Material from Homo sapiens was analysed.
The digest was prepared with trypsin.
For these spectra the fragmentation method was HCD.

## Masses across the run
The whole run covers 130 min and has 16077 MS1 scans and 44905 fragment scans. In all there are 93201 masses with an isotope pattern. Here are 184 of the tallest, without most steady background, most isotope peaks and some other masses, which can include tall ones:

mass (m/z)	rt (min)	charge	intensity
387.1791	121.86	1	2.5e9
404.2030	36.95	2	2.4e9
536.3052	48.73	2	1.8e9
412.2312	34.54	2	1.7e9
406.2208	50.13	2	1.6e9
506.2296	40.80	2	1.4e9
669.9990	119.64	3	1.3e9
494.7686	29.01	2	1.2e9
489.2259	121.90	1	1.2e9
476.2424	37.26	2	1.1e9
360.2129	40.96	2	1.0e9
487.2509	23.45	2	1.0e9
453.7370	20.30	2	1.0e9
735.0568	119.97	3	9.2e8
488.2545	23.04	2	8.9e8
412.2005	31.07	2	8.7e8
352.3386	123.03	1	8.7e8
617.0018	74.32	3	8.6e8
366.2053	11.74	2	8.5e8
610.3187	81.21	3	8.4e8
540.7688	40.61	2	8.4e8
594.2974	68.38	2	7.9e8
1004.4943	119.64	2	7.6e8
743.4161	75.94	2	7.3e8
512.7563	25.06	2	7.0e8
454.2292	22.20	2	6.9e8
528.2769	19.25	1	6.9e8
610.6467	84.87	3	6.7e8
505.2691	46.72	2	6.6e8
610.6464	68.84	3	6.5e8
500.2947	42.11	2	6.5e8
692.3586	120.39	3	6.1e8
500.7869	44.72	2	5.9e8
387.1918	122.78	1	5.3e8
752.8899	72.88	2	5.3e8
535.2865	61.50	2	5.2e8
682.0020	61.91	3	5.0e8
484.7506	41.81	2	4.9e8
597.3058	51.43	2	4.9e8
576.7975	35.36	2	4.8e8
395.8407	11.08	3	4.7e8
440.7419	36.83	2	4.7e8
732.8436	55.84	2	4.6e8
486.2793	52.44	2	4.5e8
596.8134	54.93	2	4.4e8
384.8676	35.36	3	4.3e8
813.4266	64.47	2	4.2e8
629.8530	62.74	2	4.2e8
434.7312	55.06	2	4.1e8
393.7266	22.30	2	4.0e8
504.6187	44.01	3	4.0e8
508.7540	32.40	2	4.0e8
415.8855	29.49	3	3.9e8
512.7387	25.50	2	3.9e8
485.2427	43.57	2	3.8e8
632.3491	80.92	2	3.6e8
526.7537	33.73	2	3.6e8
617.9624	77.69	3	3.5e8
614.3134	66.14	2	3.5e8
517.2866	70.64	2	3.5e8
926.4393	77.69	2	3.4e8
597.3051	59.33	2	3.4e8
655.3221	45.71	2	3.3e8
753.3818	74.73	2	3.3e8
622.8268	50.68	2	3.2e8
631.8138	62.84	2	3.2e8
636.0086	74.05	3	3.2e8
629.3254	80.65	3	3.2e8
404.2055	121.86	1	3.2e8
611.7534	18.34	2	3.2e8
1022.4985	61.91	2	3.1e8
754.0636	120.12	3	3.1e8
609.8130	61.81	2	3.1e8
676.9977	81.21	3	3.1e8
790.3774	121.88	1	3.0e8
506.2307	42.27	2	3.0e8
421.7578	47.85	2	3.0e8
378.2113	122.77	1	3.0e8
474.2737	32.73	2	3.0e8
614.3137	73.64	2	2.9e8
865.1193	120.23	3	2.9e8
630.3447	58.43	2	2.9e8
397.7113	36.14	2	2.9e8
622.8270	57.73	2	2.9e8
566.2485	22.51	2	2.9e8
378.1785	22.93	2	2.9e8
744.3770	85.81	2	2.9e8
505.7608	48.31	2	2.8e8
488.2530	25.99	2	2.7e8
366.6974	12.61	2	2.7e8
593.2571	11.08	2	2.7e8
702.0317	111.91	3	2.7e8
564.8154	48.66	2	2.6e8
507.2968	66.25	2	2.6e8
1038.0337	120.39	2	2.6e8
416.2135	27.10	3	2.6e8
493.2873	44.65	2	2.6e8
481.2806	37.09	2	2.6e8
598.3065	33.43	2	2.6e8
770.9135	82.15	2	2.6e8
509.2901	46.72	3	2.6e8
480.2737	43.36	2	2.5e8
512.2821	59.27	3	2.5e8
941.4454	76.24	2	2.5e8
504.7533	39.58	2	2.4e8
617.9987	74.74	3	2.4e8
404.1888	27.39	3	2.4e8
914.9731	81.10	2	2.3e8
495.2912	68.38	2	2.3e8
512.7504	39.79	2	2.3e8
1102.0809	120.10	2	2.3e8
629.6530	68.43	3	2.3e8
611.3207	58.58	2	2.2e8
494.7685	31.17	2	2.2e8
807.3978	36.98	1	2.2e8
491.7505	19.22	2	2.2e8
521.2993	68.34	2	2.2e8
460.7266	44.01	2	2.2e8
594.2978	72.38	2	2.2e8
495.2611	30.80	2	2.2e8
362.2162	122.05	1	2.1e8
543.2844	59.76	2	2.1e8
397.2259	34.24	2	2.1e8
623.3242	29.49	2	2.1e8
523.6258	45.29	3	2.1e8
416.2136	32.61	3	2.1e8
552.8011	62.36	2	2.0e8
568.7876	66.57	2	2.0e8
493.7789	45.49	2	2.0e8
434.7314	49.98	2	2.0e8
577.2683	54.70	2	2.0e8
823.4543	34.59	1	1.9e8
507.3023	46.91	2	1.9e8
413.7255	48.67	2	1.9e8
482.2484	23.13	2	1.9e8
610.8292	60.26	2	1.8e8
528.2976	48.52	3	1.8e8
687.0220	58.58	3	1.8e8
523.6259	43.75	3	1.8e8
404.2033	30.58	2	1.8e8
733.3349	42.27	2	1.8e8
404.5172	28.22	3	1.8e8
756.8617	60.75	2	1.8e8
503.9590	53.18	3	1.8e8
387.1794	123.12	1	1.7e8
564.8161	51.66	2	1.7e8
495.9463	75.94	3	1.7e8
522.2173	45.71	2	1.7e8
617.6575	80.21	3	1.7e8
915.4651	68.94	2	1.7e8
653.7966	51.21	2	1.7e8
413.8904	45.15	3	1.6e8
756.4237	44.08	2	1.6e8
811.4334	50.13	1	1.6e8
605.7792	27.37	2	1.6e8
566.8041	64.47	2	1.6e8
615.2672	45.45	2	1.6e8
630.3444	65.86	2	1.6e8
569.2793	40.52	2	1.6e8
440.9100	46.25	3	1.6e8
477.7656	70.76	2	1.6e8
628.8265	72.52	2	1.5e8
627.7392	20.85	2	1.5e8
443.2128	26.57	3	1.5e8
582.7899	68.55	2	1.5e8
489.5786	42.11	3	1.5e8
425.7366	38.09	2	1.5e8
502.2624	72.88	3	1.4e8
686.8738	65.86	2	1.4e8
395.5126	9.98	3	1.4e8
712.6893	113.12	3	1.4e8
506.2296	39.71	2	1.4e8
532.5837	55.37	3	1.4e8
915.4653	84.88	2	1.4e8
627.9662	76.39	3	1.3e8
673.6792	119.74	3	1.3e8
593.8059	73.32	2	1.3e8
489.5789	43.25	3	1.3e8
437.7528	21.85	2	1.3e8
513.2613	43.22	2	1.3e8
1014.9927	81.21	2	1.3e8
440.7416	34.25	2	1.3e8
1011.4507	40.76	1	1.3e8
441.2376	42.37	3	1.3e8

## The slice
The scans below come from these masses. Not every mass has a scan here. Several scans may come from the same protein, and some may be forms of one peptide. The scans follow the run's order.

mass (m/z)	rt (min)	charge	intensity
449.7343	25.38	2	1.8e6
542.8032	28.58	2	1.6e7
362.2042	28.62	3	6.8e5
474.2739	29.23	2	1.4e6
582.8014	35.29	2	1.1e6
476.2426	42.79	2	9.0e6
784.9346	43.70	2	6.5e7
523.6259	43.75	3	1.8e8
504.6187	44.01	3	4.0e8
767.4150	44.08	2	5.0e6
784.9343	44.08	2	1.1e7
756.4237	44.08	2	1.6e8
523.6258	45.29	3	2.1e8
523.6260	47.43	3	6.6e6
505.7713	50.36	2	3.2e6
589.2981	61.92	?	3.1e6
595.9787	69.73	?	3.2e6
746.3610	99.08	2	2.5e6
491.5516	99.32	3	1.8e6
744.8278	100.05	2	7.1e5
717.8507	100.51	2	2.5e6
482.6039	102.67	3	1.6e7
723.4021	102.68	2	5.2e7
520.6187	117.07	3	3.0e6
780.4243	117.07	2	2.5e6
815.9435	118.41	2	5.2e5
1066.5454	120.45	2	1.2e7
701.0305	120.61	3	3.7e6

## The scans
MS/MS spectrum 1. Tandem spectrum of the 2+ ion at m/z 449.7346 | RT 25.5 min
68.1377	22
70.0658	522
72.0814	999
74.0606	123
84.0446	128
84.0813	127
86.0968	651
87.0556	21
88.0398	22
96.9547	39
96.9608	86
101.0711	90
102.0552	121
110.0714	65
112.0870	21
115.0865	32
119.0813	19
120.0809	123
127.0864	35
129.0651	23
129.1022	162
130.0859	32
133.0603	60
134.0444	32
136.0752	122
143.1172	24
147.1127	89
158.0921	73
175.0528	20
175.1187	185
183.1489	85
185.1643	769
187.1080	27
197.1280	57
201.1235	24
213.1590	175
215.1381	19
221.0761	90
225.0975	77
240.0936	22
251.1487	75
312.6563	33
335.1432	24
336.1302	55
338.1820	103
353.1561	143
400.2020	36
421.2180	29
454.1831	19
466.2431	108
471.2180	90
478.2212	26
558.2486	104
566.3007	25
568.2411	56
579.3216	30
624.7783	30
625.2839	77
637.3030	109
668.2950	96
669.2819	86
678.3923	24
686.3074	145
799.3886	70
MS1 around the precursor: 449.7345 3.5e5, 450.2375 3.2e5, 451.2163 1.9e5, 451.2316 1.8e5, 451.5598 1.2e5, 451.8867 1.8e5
Potential peptides:
1) VLQSHISD (almost certain)
Source protein: Keratin, type II cuticular Hb6 (KRT86, O43790) (or a close relative)
Peaks accounted for:
y1: 134.0444
y2: 221.0761
y4: 471.2180
y5: 558.2486
y6: 686.3074
y7: 799.3886
y7^2: 400.2020
b2: 213.1590
b6: 678.3923
y6-H2O: 668.2950
y6-NH3: 669.2819
y6-NH3^2: 335.1432
a2: 185.1643
int(IS): 201.1235
int(SH): 225.0975
int(HI): 251.1487
int(SHI): 338.1820
int(QSH): 353.1561
imm. V: 72.0814
imm. Q-NH3: 84.0446
imm. L/I: 86.0968
imm. D: 88.0398
imm. Q: 101.0711
imm. H: 110.0714

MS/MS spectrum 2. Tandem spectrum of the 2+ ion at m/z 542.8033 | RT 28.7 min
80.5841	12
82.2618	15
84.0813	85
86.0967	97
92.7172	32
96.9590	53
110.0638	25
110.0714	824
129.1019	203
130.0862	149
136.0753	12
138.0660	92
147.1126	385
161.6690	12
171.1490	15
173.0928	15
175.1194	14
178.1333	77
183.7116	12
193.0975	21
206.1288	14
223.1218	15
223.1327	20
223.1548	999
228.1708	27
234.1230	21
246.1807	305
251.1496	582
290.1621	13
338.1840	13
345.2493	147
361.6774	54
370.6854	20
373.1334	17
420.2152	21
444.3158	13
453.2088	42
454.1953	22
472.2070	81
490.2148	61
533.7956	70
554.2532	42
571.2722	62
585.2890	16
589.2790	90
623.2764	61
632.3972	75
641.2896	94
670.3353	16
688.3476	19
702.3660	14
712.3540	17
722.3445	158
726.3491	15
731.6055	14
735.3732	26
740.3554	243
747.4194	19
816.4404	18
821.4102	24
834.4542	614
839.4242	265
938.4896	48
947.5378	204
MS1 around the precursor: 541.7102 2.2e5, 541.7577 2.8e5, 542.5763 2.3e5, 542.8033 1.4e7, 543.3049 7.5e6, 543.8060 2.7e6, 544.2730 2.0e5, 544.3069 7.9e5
Potential peptides:
1) HISDTSVVVK (almost certain)
Source protein: Keratin, type II cuticular Hb6 (KRT86, O43790) (or a close relative)
Peaks accounted for:
y1: 147.1126
y2: 246.1807
y3: 345.2493
y4: 444.3158
y6: 632.3972
y7: 747.4194
y8: 834.4542
y9: 947.5378
b2: 251.1496
b3: 338.1840
b4: 453.2088
b5: 554.2532
b6: 641.2896
b7: 740.3554
b7^2: 370.6854
b8: 839.4242
b8^2: 420.2152
b9: 938.4896
y1-H2O: 129.1019
y1-NH3: 130.0862
y2-H2O: 228.1708
y8-H2O: 816.4404
b6-H2O: 623.2764
b7-H2O: 722.3445
b7-H2O^2: 361.6774
b8-H2O: 821.4102
a2: 223.1548
parent-H2O^2: 533.7956
imm. K-NH3: 84.0813
imm. L/I: 86.0967
imm. H: 110.0714

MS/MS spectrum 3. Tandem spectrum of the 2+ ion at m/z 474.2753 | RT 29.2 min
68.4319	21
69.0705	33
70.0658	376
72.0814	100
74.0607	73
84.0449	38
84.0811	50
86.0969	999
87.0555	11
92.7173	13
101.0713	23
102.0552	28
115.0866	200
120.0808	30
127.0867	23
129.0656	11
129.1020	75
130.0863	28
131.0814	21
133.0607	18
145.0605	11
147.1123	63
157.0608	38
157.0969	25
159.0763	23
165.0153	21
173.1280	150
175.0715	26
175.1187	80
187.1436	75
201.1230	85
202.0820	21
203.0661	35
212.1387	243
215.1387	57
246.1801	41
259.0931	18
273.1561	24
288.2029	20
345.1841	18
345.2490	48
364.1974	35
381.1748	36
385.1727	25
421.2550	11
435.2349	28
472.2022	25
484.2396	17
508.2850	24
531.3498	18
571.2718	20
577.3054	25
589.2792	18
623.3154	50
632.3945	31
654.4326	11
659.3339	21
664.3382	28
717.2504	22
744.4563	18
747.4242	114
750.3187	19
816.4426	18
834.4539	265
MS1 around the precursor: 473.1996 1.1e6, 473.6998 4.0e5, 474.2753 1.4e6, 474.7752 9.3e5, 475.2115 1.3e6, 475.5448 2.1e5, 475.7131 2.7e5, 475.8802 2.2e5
Relative to scan 2, this peptide measures about 137.06 Da lighter. Shared peaks include scan 2's y1, y2, y3, y6, y7 and y8. Shifted by that mass: that scan's b3 to 201.1230 (b2 here).
Potential peptides:
1) ISDTSVVVK (almost certain)
Source protein: Keratin, type II cuticular Hb6 (KRT86, O43790) (or a close relative)
Peaks accounted for:
y1: 147.1123
y2: 246.1801
y3: 345.2490
y5: 531.3498
y6: 632.3945
y7: 747.4242
y8: 834.4539
b2: 201.1230
y1-H2O: 129.1020
y1-NH3: 130.0863
y8-H2O: 816.4426
a2: 173.1280
int(SD-CO): 175.0715
int(SD): 203.0661
imm. V: 72.0814
imm. T: 74.0607
imm. K-NH3: 84.0811
imm. L/I: 86.0969

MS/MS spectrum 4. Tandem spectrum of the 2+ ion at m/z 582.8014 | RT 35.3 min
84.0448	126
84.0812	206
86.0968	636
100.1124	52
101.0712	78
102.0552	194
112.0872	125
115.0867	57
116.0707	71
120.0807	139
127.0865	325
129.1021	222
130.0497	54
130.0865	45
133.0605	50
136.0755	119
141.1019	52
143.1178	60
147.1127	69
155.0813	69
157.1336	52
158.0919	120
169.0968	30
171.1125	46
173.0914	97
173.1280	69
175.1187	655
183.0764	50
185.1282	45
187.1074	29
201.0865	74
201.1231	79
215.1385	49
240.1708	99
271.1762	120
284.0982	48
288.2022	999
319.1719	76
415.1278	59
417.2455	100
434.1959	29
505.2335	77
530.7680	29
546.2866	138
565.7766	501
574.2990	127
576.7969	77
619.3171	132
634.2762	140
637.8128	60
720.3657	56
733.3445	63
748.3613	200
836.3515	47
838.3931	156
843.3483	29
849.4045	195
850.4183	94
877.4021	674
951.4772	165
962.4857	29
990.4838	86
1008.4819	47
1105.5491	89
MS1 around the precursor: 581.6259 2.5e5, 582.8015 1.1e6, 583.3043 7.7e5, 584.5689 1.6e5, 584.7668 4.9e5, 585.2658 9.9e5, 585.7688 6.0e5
Potential peptides:
1) (+57.02)-RLYEEEIR (more likely than not)
Source protein: Keratin, type II cuticular Hb6 (KRT86, O43790) (or a close relative), if the peptide is right
Peaks accounted for:
y1: 175.1187
y2: 288.2022
y3: 417.2455
y4: 546.2866
y6: 838.3931
y7: 951.4772
b4: 619.3171
b5: 748.3613
b6: 877.4021
b7: 990.4838
y1-NH3: 158.0919
y2-NH3: 271.1762
a5: 720.3657
a6: 849.4045
a7: 962.4857
imm. E-H2O: 84.0448
imm. L/I: 86.0968
imm. E: 102.0552
imm. R-NH3: 112.0872
imm. Y: 136.0755

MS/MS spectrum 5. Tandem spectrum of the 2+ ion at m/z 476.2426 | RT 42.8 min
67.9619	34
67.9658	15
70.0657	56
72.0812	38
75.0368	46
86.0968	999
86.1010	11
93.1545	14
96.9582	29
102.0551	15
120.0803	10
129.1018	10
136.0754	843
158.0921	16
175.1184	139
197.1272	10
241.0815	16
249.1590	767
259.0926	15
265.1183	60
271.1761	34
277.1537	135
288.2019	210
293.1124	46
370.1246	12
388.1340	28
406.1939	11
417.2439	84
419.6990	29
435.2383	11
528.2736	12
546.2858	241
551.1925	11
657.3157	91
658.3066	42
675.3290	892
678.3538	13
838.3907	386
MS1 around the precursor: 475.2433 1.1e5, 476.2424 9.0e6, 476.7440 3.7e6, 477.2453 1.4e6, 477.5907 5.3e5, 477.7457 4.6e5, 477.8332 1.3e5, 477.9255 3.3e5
Potential peptides:
1) LYEEEIR (almost certain)
Source protein: Keratin, type II cuticular Hb6 (KRT86, O43790) (or a close relative)
Peaks accounted for:
y1: 175.1184
y2: 288.2019
y3: 417.2439
y4: 546.2858
y5: 675.3290
y6: 838.3907
y6^2: 419.6990
b2: 277.1537
b3: 406.1939
y1-NH3: 158.0921
y2-NH3: 271.1761
y4-H2O: 528.2736
y5-H2O: 657.3157
y5-NH3: 658.3066
a2: 249.1590
int(EE-H2O): 241.0815
int(EE): 259.0926
int(YE-CO): 265.1183
int(YE): 293.1124
int(EEE-H2O): 370.1246
int(EEE): 388.1340
int(YEEE): 551.1925
imm. L/I: 86.0968
imm. E: 102.0551
imm. Y: 136.0754

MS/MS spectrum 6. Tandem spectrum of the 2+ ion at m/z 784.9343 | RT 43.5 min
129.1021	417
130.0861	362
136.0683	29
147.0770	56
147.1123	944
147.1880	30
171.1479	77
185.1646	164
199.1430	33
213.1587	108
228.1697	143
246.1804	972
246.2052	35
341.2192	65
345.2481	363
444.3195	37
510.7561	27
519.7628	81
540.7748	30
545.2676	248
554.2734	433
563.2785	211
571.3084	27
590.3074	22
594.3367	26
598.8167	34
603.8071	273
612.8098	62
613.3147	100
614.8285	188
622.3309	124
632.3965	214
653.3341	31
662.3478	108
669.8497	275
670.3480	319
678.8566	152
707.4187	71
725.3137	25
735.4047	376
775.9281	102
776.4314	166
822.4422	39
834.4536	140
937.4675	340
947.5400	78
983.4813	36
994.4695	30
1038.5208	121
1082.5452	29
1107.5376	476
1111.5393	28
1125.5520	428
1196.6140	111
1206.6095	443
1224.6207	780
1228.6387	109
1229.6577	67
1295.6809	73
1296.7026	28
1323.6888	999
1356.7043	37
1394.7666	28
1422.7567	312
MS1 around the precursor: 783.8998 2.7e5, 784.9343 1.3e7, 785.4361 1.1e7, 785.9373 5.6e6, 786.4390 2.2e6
Relative to scan 2, the neutral mass is about 484.26 Da heavier. The peaks in common include scan 2's y1, y2, y3, y4, y6, y8 and y9. Shifted by that mass: that scan's b2 to 735.4047 (b6 here), b3 to 822.4422 (b7 here), b4 to 937.4675 (b8 here), b5 to 1038.5208 (b9 here), b6 to 1125.5520 (b10 here).
Potential peptides:
1) VLQSH(+57.02)ISDTSVVVK (highly likely)
Source protein: Keratin, type II cuticular Hb6 (KRT86, O43790) (or a close relative)
Peaks accounted for:
y1: 147.1123
y2: 246.1804
y3: 345.2481
y4: 444.3195
y6: 632.3965
y8: 834.4536
y9: 947.5400
y10^2: 571.3084
y11: 1228.6387
y11^2: 614.8285
y12: 1356.7043
y12^2: 678.8566
b2: 213.1587
b3: 341.2192
b5: 622.3309
b6: 735.4047
b7: 822.4422
b8: 937.4675
b9: 1038.5208
b9^2: 519.7628
b10: 1125.5520
b10^2: 563.2785
b11: 1224.6207
b11^2: 612.8098
b12: 1323.6888
b12^2: 662.3478
b13: 1422.7567
y1-H2O: 129.1021
y1-NH3: 130.0861
y2-H2O: 228.1697
y12-H2O^2: 669.8497
y12-NH3^2: 670.3480
b9-H2O^2: 510.7561
b10-H2O: 1107.5376
b10-H2O^2: 554.2734
b11-H2O: 1206.6095
b11-H2O^2: 603.8071
b12-H2O^2: 653.3341
a2: 185.1646
a5: 594.3367
a6: 707.4187
a13: 1394.7666
parent-H2O^2: 775.9281
int(VV-CO): 171.1479
int(VV): 199.1430
parent-H2O^2 iso1: 776.4314

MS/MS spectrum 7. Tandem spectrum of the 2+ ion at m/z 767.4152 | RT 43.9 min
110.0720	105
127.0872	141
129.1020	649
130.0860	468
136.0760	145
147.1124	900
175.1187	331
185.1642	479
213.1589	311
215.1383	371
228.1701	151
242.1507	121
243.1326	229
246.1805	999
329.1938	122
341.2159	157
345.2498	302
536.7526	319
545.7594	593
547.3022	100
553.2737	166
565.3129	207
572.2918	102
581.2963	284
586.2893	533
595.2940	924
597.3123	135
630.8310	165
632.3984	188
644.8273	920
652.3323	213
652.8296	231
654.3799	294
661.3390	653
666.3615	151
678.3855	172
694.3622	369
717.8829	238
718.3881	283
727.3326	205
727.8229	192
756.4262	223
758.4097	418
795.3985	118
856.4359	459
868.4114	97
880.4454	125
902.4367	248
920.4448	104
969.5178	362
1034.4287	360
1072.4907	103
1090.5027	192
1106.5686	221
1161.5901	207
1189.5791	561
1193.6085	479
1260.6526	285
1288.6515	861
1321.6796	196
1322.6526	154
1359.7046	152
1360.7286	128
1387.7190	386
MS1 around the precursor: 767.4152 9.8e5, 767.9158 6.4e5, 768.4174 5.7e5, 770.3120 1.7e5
Compared with scan 6, this peptide measures about 35.04 Da lighter. Shared peaks include that scan's b2, b3, y1, y2, y3 and y6. Shifted by that mass, divided by the ion's charge: scan 6's b8 to 902.4367, b10 to 1090.5027, b10^2 to 545.7594, b11 to 1189.5791, b11^2 to 595.2940.
Potential peptides:
1) VLQSHISDTSVVVK + a sodium ion in place of a proton (+21.982 Da) (site open) (highly likely)
Source protein: Keratin, type II cuticular Hb6 (KRT86, O43790) (or a close relative)
Peaks accounted for:
y1: 147.1124
y2: 246.1805
y3: 345.2498
y6: 632.3984
y8: 856.4359
y9: 969.5178
y10: 1106.5686
y11: 1193.6085
y11^2: 597.3123
y12: 1321.6796
y12^2: 661.3390
y13^2: 717.8829
b2: 213.1589
b3: 341.2159
b5: 565.3129
b6: 678.3855
b8: 902.4367
b10: 1090.5027
b10^2: 545.7594
b11: 1189.5791
b11^2: 595.2940
b12: 1288.6515
b12^2: 644.8273
b13: 1387.7190
b13^2: 694.3622
y1-H2O: 129.1020
y1-NH3: 130.0860
y2-H2O: 228.1701
y12-H2O^2: 652.3323
y12-NH3^2: 652.8296
b5-H2O: 547.3022
b10-H2O: 1072.4907
b10-H2O^2: 536.7526
b11-H2O^2: 586.2893
a2: 185.1642
a11: 1161.5901
a12: 1260.6526
parent-H2O^2: 758.4097
int(LQ): 242.1507
imm. H: 110.0720
y13^2 iso1: 718.3881

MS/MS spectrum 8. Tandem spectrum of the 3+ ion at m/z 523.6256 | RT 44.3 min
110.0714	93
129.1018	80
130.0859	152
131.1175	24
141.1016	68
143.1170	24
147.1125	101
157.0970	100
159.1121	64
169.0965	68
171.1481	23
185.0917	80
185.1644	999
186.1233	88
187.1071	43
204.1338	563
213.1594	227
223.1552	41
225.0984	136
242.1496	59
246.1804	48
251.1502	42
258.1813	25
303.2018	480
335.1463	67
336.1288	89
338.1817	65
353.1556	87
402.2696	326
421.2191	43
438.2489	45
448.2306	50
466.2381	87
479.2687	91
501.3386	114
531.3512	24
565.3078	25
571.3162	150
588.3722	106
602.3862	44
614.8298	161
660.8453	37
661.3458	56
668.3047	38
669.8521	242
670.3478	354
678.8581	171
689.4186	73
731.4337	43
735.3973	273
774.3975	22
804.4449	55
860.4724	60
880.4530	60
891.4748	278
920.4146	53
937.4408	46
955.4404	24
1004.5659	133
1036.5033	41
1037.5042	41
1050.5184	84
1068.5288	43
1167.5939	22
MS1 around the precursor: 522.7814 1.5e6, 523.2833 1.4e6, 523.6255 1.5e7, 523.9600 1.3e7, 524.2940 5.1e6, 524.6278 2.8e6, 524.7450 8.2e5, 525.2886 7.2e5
Potential peptides: no confident match

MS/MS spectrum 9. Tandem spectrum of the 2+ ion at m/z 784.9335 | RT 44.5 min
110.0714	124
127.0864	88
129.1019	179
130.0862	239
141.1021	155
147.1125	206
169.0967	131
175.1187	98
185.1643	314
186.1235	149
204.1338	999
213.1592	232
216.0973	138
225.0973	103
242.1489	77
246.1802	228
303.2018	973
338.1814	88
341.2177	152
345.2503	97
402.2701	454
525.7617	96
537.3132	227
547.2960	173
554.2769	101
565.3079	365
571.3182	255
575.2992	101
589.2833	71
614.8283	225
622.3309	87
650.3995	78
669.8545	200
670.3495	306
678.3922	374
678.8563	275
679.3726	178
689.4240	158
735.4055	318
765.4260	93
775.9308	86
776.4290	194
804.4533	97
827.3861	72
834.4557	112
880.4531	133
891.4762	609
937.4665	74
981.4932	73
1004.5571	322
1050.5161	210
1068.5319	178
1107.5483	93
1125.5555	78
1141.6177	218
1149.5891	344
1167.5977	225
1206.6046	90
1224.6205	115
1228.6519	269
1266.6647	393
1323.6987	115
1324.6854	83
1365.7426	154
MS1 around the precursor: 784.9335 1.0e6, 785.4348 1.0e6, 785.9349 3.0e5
Potential peptides: unidentified

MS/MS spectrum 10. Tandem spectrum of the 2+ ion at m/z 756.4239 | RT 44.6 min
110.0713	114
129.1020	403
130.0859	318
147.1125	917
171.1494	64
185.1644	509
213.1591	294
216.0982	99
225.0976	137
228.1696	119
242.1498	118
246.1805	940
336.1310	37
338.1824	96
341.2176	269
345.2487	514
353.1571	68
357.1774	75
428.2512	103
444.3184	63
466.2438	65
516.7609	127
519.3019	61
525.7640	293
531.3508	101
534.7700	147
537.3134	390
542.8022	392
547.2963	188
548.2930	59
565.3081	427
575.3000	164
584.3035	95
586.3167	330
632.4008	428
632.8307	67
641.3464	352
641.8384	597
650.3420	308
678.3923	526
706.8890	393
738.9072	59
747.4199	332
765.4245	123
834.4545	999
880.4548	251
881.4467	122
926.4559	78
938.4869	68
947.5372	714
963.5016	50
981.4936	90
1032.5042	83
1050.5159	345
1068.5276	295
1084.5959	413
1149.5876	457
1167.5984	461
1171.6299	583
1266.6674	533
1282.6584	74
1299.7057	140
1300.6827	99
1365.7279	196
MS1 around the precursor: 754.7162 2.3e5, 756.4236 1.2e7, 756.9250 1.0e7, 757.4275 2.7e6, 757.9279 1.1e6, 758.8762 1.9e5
Against scan 6, the neutral mass is about 57.02 Da lighter. Shared peaks include scan 6's b3, y1, y2, y3, y4, y6, y8 and y9. Moved by the same mass: scan 6's b5 to 565.3081, b6 to 678.3923, b7 to 765.4245, b8 to 880.4548, b9 to 981.4936.
Potential peptides:
1) VLQSHISDTSVVVK (almost certain)
Source protein: Keratin, type II cuticular Hb6 (KRT86, O43790) (or a close relative)
Peaks accounted for:
y1: 147.1125
y2: 246.1805
y3: 345.2487
y4: 444.3184
y5: 531.3508
y6: 632.4008
y7: 747.4199
y8: 834.4545
y9: 947.5372
y10: 1084.5959
y10^2: 542.8022
y11: 1171.6299
y11^2: 586.3167
y12^2: 650.3420
y13^2: 706.8890
b2: 213.1591
b3: 341.2176
b4: 428.2512
b5: 565.3081
b6: 678.3923
b7: 765.4245
b8: 880.4548
b9: 981.4936
b10: 1068.5276
b10^2: 534.7700
b11: 1167.5984
b11^2: 584.3035
b12: 1266.6674
b13: 1365.7279
y1-H2O: 129.1020
y1-NH3: 130.0859
y2-H2O: 228.1696
y12-NH3: 1282.6584
y12-H2O^2: 641.3464
y12-NH3^2: 641.8384
b5-H2O: 547.2963
b10-H2O: 1050.5159
b10-H2O^2: 525.7640
b11-H2O: 1149.5876
b11-H2O^2: 575.3000
a2: 185.1644
a5: 537.3134
int(QS): 216.0982
int(SH): 225.0976
int(LQ): 242.1498
int(SHI): 338.1824
int(QSH): 353.1571
imm. H: 110.0713

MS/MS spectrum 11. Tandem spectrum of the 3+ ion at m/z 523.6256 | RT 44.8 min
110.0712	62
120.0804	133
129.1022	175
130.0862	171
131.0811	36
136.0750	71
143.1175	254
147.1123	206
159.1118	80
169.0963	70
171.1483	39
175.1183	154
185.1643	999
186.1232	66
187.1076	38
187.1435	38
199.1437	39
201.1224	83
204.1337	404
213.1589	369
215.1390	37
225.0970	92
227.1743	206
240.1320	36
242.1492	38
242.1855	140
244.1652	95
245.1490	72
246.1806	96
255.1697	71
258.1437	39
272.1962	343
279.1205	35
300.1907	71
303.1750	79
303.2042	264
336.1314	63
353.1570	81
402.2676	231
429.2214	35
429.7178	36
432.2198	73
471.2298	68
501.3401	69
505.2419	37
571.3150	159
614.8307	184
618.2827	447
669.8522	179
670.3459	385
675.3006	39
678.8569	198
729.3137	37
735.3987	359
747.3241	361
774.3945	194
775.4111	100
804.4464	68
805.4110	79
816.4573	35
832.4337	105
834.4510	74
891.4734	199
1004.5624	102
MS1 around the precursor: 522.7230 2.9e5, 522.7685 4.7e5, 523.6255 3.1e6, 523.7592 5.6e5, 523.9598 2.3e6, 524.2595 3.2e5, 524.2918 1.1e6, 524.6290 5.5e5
Potential peptides: no peptide assigned

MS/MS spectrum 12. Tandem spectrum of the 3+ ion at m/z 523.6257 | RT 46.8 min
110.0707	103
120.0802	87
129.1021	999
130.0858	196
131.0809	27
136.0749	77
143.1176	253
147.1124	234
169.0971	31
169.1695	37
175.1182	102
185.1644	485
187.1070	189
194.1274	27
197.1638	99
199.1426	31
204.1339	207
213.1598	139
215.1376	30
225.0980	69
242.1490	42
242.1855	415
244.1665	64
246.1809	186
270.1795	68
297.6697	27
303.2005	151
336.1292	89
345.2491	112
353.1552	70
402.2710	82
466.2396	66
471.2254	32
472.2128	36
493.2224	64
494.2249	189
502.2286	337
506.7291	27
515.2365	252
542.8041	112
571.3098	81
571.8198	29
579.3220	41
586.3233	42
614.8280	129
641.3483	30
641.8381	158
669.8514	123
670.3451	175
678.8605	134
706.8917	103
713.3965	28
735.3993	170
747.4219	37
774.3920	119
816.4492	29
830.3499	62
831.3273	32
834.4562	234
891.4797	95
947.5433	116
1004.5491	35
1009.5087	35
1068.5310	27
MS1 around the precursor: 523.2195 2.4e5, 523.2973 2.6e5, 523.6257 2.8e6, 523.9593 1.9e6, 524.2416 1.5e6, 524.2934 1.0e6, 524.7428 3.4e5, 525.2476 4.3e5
The same neutral mass as scan 6, at another charge, but 3 min later. Recurring here: that scan's y1, y2, y3, y8, y9, y10^2, y11^2 and y12^2.
Potential peptides:
1) VLQSH(+57.02)ISDTSVVVK (more likely than not)
Source protein: Keratin, type II cuticular Hb6 (KRT86, O43790) (or a close relative), if the peptide is right
Peaks accounted for:
y1: 147.1124
y2: 246.1809
y3: 345.2491
y7: 747.4219
y8: 834.4562
y9: 947.5433
y10^2: 571.3098
y11^2: 614.8280
y12^2: 678.8605
y13^2: 735.3993
b2: 213.1598
y1-H2O: 129.1021
y1-NH3: 130.0858
y8-H2O: 816.4492
y12-H2O^2: 669.8514
y12-NH3^2: 670.3451
a2: 185.1644
imm. H: 110.0707

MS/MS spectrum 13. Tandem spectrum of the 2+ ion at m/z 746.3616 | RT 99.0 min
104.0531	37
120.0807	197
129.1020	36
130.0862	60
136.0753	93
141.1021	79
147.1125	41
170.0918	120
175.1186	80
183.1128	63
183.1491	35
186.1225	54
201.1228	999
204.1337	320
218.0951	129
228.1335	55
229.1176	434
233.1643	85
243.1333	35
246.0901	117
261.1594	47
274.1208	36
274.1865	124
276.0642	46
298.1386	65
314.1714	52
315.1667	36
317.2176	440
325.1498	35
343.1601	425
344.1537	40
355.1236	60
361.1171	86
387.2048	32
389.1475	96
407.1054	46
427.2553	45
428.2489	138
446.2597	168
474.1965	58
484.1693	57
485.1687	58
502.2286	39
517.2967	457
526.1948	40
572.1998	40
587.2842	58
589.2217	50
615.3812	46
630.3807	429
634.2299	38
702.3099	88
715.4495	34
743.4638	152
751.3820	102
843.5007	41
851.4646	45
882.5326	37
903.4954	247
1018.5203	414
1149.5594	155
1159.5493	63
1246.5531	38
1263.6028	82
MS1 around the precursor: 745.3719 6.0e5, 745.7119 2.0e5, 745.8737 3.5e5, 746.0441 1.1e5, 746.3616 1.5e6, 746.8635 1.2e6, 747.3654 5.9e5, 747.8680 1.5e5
Potential peptides:
1) DLNMDC(+57.02)IIAEIK(+57.02) (about even)
2) DLNMDC(+57.02)IIAE(+57.02)IK (less likely)
The doubt is over which residue is modified.
Source protein: Keratin, type II cuticular Hb6 (KRT86, O43790) (or a close relative), if the peptide is right
Peaks accounted for under the best match:
y1: 204.1337
y2: 317.2176
y3: 446.2597
y4: 517.2967
y5: 630.3807
y6: 743.4638
y7: 903.4954
y8: 1018.5203
y9: 1149.5594
y10: 1263.6028
b2: 229.1176
b3: 343.1601
b4: 474.1965
b5: 589.2217
y1-H2O: 186.1225
y3-H2O: 428.2489
b3-H2O: 325.1498
b5-NH3: 572.1998
a2: 201.1228
a3: 315.1667
int(NM-CO): 218.0951
int(LN): 228.1335
int(EI): 243.1333
int(NM): 246.0901
int(C(+57.02)I): 274.1208
int(DC(+57.02)): 276.0642
int(IAE): 314.1714
int(NMD): 361.1171
int(C(+57.02)II): 387.2048
int(DC(+57.02)I): 389.1475
int(MDC(+57.02)): 407.1054
int(IIAE): 427.2553
int(DC(+57.02)II): 502.2286
imm. M: 104.0531

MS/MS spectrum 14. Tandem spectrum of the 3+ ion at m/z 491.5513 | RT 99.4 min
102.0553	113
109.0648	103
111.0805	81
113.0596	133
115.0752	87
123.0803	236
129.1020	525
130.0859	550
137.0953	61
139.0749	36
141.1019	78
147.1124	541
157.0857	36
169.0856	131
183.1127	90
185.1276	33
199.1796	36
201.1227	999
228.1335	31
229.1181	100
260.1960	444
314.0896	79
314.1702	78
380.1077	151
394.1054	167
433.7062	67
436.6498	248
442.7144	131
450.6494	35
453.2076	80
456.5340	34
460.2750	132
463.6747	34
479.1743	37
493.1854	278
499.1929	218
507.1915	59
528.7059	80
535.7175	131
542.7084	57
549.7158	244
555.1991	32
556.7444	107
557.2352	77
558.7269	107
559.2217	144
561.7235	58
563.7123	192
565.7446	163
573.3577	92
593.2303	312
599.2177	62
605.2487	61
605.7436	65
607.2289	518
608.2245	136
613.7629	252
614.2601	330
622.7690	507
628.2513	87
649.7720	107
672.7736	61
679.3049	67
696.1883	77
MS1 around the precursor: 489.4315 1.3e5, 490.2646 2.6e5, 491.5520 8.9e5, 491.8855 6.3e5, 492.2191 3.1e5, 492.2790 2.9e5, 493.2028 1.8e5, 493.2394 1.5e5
Potential peptides:
1) DLNMDC(+57.02)IIAEIK, carrying a calcium ion in place of two protons (+37.947 Da) at an undetermined site (highly likely)
Source protein: Keratin, type II cuticular Hb6 (KRT86, O43790) (or a close relative)
Peaks accounted for:
y1: 147.1124
y2: 260.1960
y4: 460.2750
y5: 573.3577
y9^2: 565.7446
y10^2: 622.7690
y11^2: 679.3049
y11^3: 453.2076
b2: 229.1181
y1-H2O: 129.1020
y1-NH3: 130.0859
y9-H2O^2: 556.7444
y9-NH3^2: 557.2352
y10-H2O^2: 613.7629
y10-NH3^2: 614.2601
a2: 201.1227
int(IA): 185.1276
int(LN): 228.1335
int(IAE): 314.1702
imm. E: 102.0553

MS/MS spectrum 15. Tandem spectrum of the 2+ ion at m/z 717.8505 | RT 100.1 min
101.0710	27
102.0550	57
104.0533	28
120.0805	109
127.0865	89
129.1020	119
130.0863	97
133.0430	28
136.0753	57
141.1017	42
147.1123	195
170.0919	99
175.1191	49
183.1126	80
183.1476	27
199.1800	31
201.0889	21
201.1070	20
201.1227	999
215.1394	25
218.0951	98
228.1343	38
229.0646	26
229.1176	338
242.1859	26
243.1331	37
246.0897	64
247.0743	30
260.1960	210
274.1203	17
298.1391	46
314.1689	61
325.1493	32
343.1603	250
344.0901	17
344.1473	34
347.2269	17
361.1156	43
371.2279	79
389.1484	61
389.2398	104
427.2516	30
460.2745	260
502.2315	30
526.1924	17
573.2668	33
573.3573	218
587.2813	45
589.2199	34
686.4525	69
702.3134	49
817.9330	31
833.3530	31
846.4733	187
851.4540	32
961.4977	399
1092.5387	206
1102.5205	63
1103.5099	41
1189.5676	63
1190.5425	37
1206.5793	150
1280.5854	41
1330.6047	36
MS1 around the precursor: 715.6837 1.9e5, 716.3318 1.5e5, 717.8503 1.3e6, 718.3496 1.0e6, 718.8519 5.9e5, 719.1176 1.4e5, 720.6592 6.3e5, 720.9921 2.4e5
Against scan 14, the neutral mass is about 37.95 Da lighter. Recurring here: scan 14's b2, y1, y2, y4 and y5.
Potential peptides:
1) DLNMDC(+57.02)IIAEIK (almost certain)
Source protein: Keratin, type II cuticular Hb6 (KRT86, O43790) (or a close relative)
Peaks accounted for:
y1: 147.1123
y2: 260.1960
y3: 389.2398
y4: 460.2745
y5: 573.3573
y7: 846.4733
y8: 961.4977
y9: 1092.5387
y10: 1206.5793
b2: 229.1176
b3: 343.1603
y1-H2O: 129.1020
y1-NH3: 130.0863
y2-H2O: 242.1859
y3-H2O: 371.2279
b3-H2O: 325.1493
a2: 201.1227
int(EI-CO): 215.1394
int(NM-CO): 218.0951
int(LN): 228.1343
int(EI): 243.1331
int(NM): 246.0897
int(MD): 247.0743
int(C(+57.02)I): 274.1203
int(IAE): 314.1689
int(NMD): 361.1156
int(DC(+57.02)I): 389.1484
int(IIAE): 427.2516
int(DC(+57.02)II): 502.2315
imm. E: 102.0550
imm. M: 104.0533
imm. C(cam): 133.0430

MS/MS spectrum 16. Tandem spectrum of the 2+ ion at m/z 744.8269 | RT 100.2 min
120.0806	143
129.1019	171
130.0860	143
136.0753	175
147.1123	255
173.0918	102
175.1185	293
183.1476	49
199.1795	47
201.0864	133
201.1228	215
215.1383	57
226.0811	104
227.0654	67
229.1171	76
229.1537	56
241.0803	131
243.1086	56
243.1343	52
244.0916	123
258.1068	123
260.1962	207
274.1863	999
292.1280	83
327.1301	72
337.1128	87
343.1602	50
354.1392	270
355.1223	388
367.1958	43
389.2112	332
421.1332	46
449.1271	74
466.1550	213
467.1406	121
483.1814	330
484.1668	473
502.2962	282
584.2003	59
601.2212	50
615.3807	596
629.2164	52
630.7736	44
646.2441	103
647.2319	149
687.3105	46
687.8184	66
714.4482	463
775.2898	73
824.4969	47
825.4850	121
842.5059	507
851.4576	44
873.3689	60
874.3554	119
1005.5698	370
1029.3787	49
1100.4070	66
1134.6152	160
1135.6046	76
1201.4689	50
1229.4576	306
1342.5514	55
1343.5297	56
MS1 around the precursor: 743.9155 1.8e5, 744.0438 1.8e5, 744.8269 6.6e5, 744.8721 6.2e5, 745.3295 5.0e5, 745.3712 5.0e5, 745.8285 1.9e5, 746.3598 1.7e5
Potential peptides:
1) DLNM(+15.99)DC(+57.02)IIAEIK with a potassium ion in place of a proton (+37.956 Da); the site is not settled (about even)
Source protein: Keratin, type II cuticular Hb6 (KRT86, O43790) (or a close relative), if the peptide is right
Peaks accounted for:
y1: 147.1123
y2: 260.1962
y10^2: 630.7736
y11^2: 687.3105
b2: 229.1171
b3: 343.1602
b8: 1029.3787
b9: 1100.4070
b10: 1229.4576
b11: 1342.5514
y1-H2O: 129.1019
y1-NH3: 130.0860
a2: 201.1228
y11^2 iso1: 687.8184

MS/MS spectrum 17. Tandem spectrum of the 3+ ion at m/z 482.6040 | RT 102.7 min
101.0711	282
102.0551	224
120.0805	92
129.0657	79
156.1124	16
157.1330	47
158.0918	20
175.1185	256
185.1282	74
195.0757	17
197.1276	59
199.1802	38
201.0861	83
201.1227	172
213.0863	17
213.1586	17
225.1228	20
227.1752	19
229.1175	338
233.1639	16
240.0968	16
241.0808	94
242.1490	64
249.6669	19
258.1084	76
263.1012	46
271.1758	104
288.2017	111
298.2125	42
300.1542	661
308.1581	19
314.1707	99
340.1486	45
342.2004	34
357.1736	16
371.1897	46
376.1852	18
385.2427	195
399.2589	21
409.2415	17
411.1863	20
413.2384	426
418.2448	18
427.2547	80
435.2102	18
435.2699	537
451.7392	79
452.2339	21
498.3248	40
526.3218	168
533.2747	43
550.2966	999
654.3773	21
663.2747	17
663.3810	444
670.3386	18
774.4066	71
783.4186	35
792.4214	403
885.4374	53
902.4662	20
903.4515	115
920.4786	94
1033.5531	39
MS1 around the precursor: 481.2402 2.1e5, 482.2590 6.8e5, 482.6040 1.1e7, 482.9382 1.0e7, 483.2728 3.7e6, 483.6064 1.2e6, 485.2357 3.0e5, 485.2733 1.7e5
Potential peptides:
1) VEALIQEIDFLR (almost certain)
Source protein: Keratin, type II cuticular Hb6 (KRT86, O43790) (or a close relative)
Peaks accounted for:
y1: 175.1185
y2: 288.2017
y3: 435.2699
y4: 550.2966
y5: 663.3810
y6: 792.4214
y7: 920.4786
b2: 229.1175
b3: 300.1542
b4: 413.2384
b5: 526.3218
b6: 654.3773
b7: 783.4186
y1-NH3: 158.0918
y2-NH3: 271.1758
y3-NH3: 418.2448
y4-NH3: 533.2747
y6-H2O: 774.4066
y7-H2O: 902.4662
y7-NH3: 903.4515
y7-H2O^2: 451.7392
y7-NH3^2: 452.2339
a2: 201.1227
a4: 385.2427
a5: 498.3248
int(AL-CO): 157.1330
int(AL): 185.1282
int(LI-CO): 199.1802
int(EA): 201.0861
int(LI): 227.1752
int(QE-H2O): 240.0968
int(IQ): 242.1490
int(QE): 258.1084
int(DF): 263.1012
int(ALI): 298.2125
int(EAL): 314.1707
int(IQE): 371.1897
int(IDF): 376.1852
int(EALI): 427.2547
imm. Q: 101.0711
imm. E: 102.0551
imm. F: 120.0805

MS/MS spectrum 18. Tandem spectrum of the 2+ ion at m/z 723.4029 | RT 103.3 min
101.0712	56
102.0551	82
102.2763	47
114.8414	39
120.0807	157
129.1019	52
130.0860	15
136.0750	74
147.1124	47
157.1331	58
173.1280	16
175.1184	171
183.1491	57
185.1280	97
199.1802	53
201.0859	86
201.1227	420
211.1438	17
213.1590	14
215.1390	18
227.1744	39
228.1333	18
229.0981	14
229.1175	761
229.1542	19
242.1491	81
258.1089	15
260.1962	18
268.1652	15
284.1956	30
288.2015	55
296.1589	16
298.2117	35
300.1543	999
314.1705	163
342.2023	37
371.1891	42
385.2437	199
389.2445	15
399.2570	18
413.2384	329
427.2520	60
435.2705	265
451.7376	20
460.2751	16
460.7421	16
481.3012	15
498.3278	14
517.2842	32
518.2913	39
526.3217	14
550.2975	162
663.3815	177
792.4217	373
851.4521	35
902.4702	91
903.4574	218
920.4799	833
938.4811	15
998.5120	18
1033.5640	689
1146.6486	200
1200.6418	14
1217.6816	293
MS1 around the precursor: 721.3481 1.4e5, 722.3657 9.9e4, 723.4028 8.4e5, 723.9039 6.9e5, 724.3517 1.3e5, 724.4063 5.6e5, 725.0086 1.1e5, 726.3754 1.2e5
Same neutral mass as scan 17, in a different charge state. The peaks in common include scan 17's b5, y1, y2, y3, y4, y5, y6 and y7.
Potential peptides:
1) VEALIQEIDFLR (almost certain)
Source protein: Keratin, type II cuticular Hb6 (KRT86, O43790) (or a close relative)
Peaks accounted for:
y1: 175.1184
y2: 288.2015
y3: 435.2705
y4: 550.2975
y5: 663.3815
y6: 792.4217
y7: 920.4799
y7^2: 460.7421
y8: 1033.5640
y8^2: 517.2842
y9: 1146.6486
y10: 1217.6816
b2: 229.1175
b3: 300.1543
b4: 413.2384
b5: 526.3217
y7-H2O: 902.4702
y7-NH3: 903.4574
y7-H2O^2: 451.7376
a2: 201.1227
a4: 385.2437
a5: 498.3278
int(AL-CO): 157.1331
int(AL): 185.1280
int(LI-CO): 199.1802
int(EA): 201.0859
int(LI): 227.1744
int(IQ): 242.1491
int(QE): 258.1089
int(EAL-H2O): 296.1589
int(ALI): 298.2117
int(EAL): 314.1705
int(IQE): 371.1891
int(EALI): 427.2520
imm. Q: 101.0712
imm. E: 102.0551
imm. F: 120.0807

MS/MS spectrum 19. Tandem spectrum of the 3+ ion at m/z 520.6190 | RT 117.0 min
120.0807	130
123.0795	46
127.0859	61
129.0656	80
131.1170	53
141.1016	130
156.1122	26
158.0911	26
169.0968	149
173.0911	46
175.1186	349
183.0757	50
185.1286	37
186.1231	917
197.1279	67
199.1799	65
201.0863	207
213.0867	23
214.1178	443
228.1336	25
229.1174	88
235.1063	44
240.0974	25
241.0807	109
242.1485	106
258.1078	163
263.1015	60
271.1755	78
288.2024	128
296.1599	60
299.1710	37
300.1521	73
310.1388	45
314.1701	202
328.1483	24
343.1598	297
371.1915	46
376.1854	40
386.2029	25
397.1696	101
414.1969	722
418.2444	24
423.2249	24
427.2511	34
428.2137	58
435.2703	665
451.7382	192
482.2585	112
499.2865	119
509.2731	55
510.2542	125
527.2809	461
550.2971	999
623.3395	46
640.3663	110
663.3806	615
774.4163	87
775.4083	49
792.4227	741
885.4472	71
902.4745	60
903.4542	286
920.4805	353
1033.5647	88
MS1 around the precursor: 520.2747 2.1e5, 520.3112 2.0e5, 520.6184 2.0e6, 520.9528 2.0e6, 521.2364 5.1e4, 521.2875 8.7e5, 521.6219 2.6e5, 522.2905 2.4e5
Against scan 18, the neutral mass is about 114.04 Da heavier. Shared peaks include that scan's y1, y2, y3, y4, y5, y6, y7 and y8. Shifted by that mass: scan 18's b2 to 343.1598 (b3 here), b3 to 414.1969 (b4 here), b4 to 527.2809 (b5 here), b5 to 640.3663 (b6 here).
Potential peptides:
1) NVEALIQEIDFLR (almost certain)
Source protein: Keratin, type II cuticular Hb6 (KRT86, O43790) (or a close relative)
Peaks accounted for:
y1: 175.1186
y2: 288.2024
y3: 435.2703
y4: 550.2971
y5: 663.3806
y6: 792.4227
y7: 920.4805
y8: 1033.5647
b2: 214.1178
b3: 343.1598
b4: 414.1969
b5: 527.2809
b6: 640.3663
y1-NH3: 158.0911
y2-NH3: 271.1755
y3-NH3: 418.2444
y6-H2O: 774.4163
y7-H2O: 902.4745
y7-NH3: 903.4542
y7-H2O^2: 451.7382
b4-NH3: 397.1696
b5-H2O: 509.2731
b5-NH3: 510.2542
b6-NH3: 623.3395
a2: 186.1231
a4: 386.2029
a5: 499.2865
int(EA-CO): 173.0911
int(EA-H2O): 183.0757
int(AL): 185.1286
int(EA): 201.0863
int(VE): 229.1174
int(DF-CO): 235.1063
int(QE-H2O): 240.0974
int(IQ): 242.1485
int(QE): 258.1078
int(DF): 263.1015
int(EAL-H2O): 296.1599
int(VEA): 300.1521
int(EAL): 314.1701
int(IQE): 371.1915
int(IDF): 376.1854
int(EALI): 427.2511
imm. F: 120.0807

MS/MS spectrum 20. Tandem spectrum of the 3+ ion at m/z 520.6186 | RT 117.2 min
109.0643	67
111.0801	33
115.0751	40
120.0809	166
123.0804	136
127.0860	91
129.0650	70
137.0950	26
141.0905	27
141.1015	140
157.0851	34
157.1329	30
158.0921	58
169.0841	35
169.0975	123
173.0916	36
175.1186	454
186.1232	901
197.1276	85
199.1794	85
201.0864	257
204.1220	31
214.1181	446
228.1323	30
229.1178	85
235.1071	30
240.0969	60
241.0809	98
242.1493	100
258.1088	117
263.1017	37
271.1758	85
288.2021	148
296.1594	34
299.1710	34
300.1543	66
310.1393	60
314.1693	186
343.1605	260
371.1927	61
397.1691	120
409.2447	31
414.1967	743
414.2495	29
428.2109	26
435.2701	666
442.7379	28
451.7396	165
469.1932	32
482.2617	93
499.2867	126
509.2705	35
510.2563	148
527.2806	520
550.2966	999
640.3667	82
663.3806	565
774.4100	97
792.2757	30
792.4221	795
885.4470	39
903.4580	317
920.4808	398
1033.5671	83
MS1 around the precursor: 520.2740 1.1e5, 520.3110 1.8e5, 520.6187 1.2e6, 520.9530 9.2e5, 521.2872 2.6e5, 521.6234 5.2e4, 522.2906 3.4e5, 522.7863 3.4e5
Same precursor as scan 19 and at about the same time. Shared peaks include that scan's y1, y2, y3, y4, y5, y6, y7 and y8.
Potential peptides:
1) NVEALIQEIDFLR (almost certain)
Source protein: Keratin, type II cuticular Hb6 (KRT86, O43790) (or a close relative)
Peaks accounted for:
y1: 175.1186
y2: 288.2021
y3: 435.2701
y4: 550.2966
y5: 663.3806
y6: 792.4221
y7: 920.4808
y8: 1033.5671
b2: 214.1181
b3: 343.1605
b4: 414.1967
b5: 527.2806
b6: 640.3667
y1-NH3: 158.0921
y2-NH3: 271.1758
y6-H2O: 774.4100
y7-NH3: 903.4580
y7-H2O^2: 451.7396
b4-NH3: 397.1691
b5-H2O: 509.2705
b5-NH3: 510.2563
a2: 186.1232
a5: 499.2867
int(EA-CO): 173.0916
int(EA): 201.0864
int(VE): 229.1178
int(DF-CO): 235.1071
int(QE-H2O): 240.0969
int(IQ): 242.1493
int(QE): 258.1088
int(DF): 263.1017
int(EAL-H2O): 296.1594
int(VEA): 300.1543
int(EAL): 314.1693
int(IQE): 371.1927
imm. F: 120.0809

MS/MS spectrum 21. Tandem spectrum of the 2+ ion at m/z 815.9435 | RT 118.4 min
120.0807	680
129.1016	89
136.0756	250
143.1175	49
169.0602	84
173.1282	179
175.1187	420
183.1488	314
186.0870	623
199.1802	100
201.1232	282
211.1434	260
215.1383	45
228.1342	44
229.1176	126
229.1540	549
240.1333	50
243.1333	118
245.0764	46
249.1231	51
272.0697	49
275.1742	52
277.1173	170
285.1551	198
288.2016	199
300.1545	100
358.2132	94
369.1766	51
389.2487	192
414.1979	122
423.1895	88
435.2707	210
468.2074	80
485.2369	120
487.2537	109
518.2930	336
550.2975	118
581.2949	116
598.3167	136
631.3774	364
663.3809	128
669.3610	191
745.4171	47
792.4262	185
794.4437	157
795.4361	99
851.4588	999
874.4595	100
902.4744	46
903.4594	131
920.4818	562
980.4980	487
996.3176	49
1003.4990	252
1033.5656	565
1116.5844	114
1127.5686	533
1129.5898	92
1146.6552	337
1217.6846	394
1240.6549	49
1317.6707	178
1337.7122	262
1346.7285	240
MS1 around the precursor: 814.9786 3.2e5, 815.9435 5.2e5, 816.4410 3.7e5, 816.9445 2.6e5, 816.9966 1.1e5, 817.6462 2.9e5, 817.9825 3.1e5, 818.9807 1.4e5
Against scan 19, this peptide measures about 71.04 Da heavier. The peaks in common include scan 19's y1, y2, y3, y4, y5, y6, y7 and y8. Moved by the same mass: that scan's b2 to 285.1551 (b3 here), b3 to 414.1979 (b4 here), b4 to 485.2369 (b5 here), b5 to 598.3167 (b6 here).
Potential peptides:
1) ANVEALIQEIDFLR (almost certain)
Source protein: Keratin, type II cuticular Hb6 (KRT86, O43790) (or a close relative)
Peaks accounted for:
y1: 175.1187
y2: 288.2016
y3: 435.2707
y4: 550.2975
y5: 663.3809
y6: 792.4262
y7: 920.4818
y8: 1033.5656
y9: 1146.6552
y10: 1217.6846
y11: 1346.7285
b2: 186.0870
b3: 285.1551
b4: 414.1979
b5: 485.2369
b6: 598.3167
y7-H2O: 902.4744
y7-NH3: 903.4594
b2-NH3: 169.0602
b5-NH3: 468.2074
b6-NH3: 581.2949
int(VE-CO): 201.1232
int(EI-CO): 215.1383
int(VE): 229.1176
int(EI): 243.1333
int(VEA): 300.1545
imm. F: 120.0807

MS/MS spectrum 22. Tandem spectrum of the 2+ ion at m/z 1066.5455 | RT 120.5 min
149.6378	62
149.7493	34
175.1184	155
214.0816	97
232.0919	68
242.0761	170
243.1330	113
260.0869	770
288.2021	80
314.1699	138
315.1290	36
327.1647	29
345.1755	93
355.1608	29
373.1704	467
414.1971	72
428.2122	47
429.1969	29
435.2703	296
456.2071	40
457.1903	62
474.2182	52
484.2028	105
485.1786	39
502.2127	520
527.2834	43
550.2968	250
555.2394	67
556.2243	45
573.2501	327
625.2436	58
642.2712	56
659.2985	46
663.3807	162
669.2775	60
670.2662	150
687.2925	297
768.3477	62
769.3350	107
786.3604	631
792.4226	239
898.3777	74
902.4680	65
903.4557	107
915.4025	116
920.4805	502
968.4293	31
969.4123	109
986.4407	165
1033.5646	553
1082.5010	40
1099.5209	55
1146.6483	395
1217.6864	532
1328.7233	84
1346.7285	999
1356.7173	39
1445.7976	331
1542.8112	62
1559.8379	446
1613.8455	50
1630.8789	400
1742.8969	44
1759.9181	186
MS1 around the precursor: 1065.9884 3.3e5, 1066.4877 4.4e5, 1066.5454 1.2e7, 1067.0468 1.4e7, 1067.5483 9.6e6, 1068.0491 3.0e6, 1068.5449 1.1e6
Against scan 21, the neutral mass is about 501.20 Da heavier. Recurring here: scan 21's y4, y5, y6, y7, y8, y9, y10 and y11. Moved by the same mass: that scan's b2 to 687.2925 (b6 here), b3 to 786.3604 (b7 here), b4 to 915.4025 (b8 here), b5 to 986.4407 (b9 here), b6 to 1099.5209 (b10 here).
Potential peptides:
1) SD(+57.02)LEANVEALIQEIDFLR (more likely than not)
Source protein: Keratin, type II cuticular Hb6 (KRT86, O43790) (or a close relative), if the peptide is right
Peaks accounted for:
y1: 175.1184
y2: 288.2021
y3: 435.2703
y4: 550.2968
y5: 663.3807
y6: 792.4226
y7: 920.4805
y8: 1033.5646
y9: 1146.6483
y10: 1217.6864
y11: 1346.7285
y12: 1445.7976
y13: 1559.8379
y14: 1630.8789
y15: 1759.9181
b2: 260.0869
b3: 373.1704
b4: 502.2127
b5: 573.2501
b6: 687.2925
b7: 786.3604
b8: 915.4025
b9: 986.4407
b10: 1099.5209
y7-H2O: 902.4680
y7-NH3: 903.4557
y11-H2O: 1328.7233
y13-NH3: 1542.8112
y14-NH3: 1613.8455
y15-NH3: 1742.8969
b2-H2O: 242.0761
b3-H2O: 355.1608
b4-H2O: 484.2028
b5-H2O: 555.2394
b6-H2O: 669.2775
b6-NH3: 670.2662
b7-H2O: 768.3477
b7-NH3: 769.3350
b8-NH3: 898.3777
b9-H2O: 968.4293
b9-NH3: 969.4123
b10-NH3: 1082.5010
a2: 232.0919
a3: 345.1755
a4: 474.2182
a6: 659.2985
int(LE): 243.1330
int(LEA): 314.1699
int(EAN): 315.1290
int(EANV): 414.1971
int(LEAN): 428.2122

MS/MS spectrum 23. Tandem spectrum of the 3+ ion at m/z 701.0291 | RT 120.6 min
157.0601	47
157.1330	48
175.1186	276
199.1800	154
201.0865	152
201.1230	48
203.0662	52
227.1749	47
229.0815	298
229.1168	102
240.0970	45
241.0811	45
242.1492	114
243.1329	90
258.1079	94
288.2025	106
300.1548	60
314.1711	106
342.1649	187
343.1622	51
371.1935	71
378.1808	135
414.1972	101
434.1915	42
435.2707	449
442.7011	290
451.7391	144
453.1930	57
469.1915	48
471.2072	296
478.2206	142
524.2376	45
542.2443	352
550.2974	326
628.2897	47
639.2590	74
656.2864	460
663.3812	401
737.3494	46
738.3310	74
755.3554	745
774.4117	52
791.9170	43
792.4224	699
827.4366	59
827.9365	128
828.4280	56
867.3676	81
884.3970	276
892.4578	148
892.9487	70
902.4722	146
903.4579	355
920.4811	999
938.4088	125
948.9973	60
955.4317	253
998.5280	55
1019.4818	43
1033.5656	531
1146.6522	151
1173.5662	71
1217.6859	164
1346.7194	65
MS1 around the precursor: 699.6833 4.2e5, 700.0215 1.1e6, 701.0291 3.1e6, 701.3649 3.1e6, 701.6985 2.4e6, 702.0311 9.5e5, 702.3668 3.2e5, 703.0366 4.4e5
Potential peptides:
1) (+26.02)-SDLEANVEALIQEIDFLR (less likely)
Source protein: Keratin, type II cuticular Hb6 (KRT86, O43790) (or a close relative), if the peptide is right
Peaks accounted for:
y1: 175.1186
y2: 288.2025
y3: 435.2707
y4: 550.2974
y5: 663.3812
y6: 792.4224
y7: 920.4811
y8: 1033.5656
y9: 1146.6522
y10: 1217.6859
y11: 1346.7194
b2: 229.0815
b3: 342.1649
b4: 471.2072
b5: 542.2443
b6: 656.2864
b7: 755.3554
b8: 884.3970
b9: 955.4317
y6-H2O: 774.4117
y7-H2O: 902.4722
y7-NH3: 903.4579
y7-H2O^2: 451.7391
b4-H2O: 453.1930
b5-H2O: 524.2376
b6-NH3: 639.2590
b7-H2O: 737.3494
b7-NH3: 738.3310
b8-NH3: 867.3676
b9-NH3: 938.4088
a2: 201.0865
a3: 314.1711
a6: 628.2897
int(LI-CO): 199.1800
int(DL-CO): 201.1230
int(LI): 227.1749
int(DL): 229.1168
int(QE-H2O): 240.0970
int(IQ): 242.1492
int(LE): 243.1329
int(QE): 258.1079
int(VEA): 300.1548
int(NVE): 343.1622
int(IQE): 371.1935
int(EANV): 414.1972

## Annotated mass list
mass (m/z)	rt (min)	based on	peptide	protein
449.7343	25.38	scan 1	VLQSHISD	KRT86 (or a close relative)
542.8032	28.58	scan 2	HISDTSVVVK	KRT86 (or a close relative)
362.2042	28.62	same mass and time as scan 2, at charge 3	HISDTSVVVK	KRT86 (or a close relative)
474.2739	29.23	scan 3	ISDTSVVVK	KRT86 (or a close relative)
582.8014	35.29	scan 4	(+57.02)-RLYEEEIR (uncertain)	KRT86 (or a close relative), if the peptide is right
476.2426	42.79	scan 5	LYEEEIR	KRT86 (or a close relative)
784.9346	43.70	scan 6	VLQSH(+57.02)ISDTSVVVK	KRT86 (or a close relative)
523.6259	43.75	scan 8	no label	-
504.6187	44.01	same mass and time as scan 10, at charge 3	VLQSHISDTSVVVK	KRT86 (or a close relative)
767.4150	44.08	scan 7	VLQSHISDTSVVVK, carrying a sodium ion in place of a proton (+21.982 Da) at an undetermined site	KRT86 (or a close relative)
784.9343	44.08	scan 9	no label	-
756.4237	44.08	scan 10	VLQSHISDTSVVVK	KRT86 (or a close relative)
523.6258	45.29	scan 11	no label	-
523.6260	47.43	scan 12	VLQSH(+57.02)ISDTSVVVK (uncertain)	KRT86 (or a close relative), if the peptide is right
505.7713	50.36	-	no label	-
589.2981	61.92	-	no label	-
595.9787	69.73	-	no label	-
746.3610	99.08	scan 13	DLNMDC(+57.02)IIAEIK(+57.02) (only a guess)	KRT86 (or a close relative), if the peptide is right
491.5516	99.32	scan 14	DLNMDC(+57.02)IIAEIK with a calcium ion in place of two protons (+37.947 Da) (unlocalised)	KRT86 (or a close relative)
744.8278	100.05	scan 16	DLNM(+15.99)DC(+57.02)IIAEIK with a potassium ion in place of a proton (+37.956 Da); the site is not settled (only a guess)	KRT86 (or a close relative), if the peptide is right
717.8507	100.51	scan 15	DLNMDC(+57.02)IIAEIK	KRT86 (or a close relative)
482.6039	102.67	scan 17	VEALIQEIDFLR	KRT86 (or a close relative)
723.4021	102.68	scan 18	VEALIQEIDFLR	KRT86 (or a close relative)
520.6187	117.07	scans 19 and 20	NVEALIQEIDFLR	KRT86 (or a close relative)
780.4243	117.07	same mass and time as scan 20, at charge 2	NVEALIQEIDFLR	KRT86 (or a close relative)
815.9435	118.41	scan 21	ANVEALIQEIDFLR	KRT86 (or a close relative)
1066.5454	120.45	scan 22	SD(+57.02)LEANVEALIQEIDFLR (uncertain)	KRT86 (or a close relative), if the peptide is right
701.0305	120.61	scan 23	(+26.02)-SDLEANVEALIQEIDFLR (only a guess)	KRT86 (or a close relative), if the peptide is right

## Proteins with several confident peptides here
- Scans 1, 2, 3, 5, 6, 7, 10, 14, 15, 17, 18, 19, 20 and 21: 9 peptides of Keratin, type II cuticular Hb6 (KRT86, O43790). These scans cover residues 227-240, 242-262 and 268-279 of its 486 residues. Each could also come from a close relative. Scans 4, 12, 13, 16, 22 and 23 may belong here too.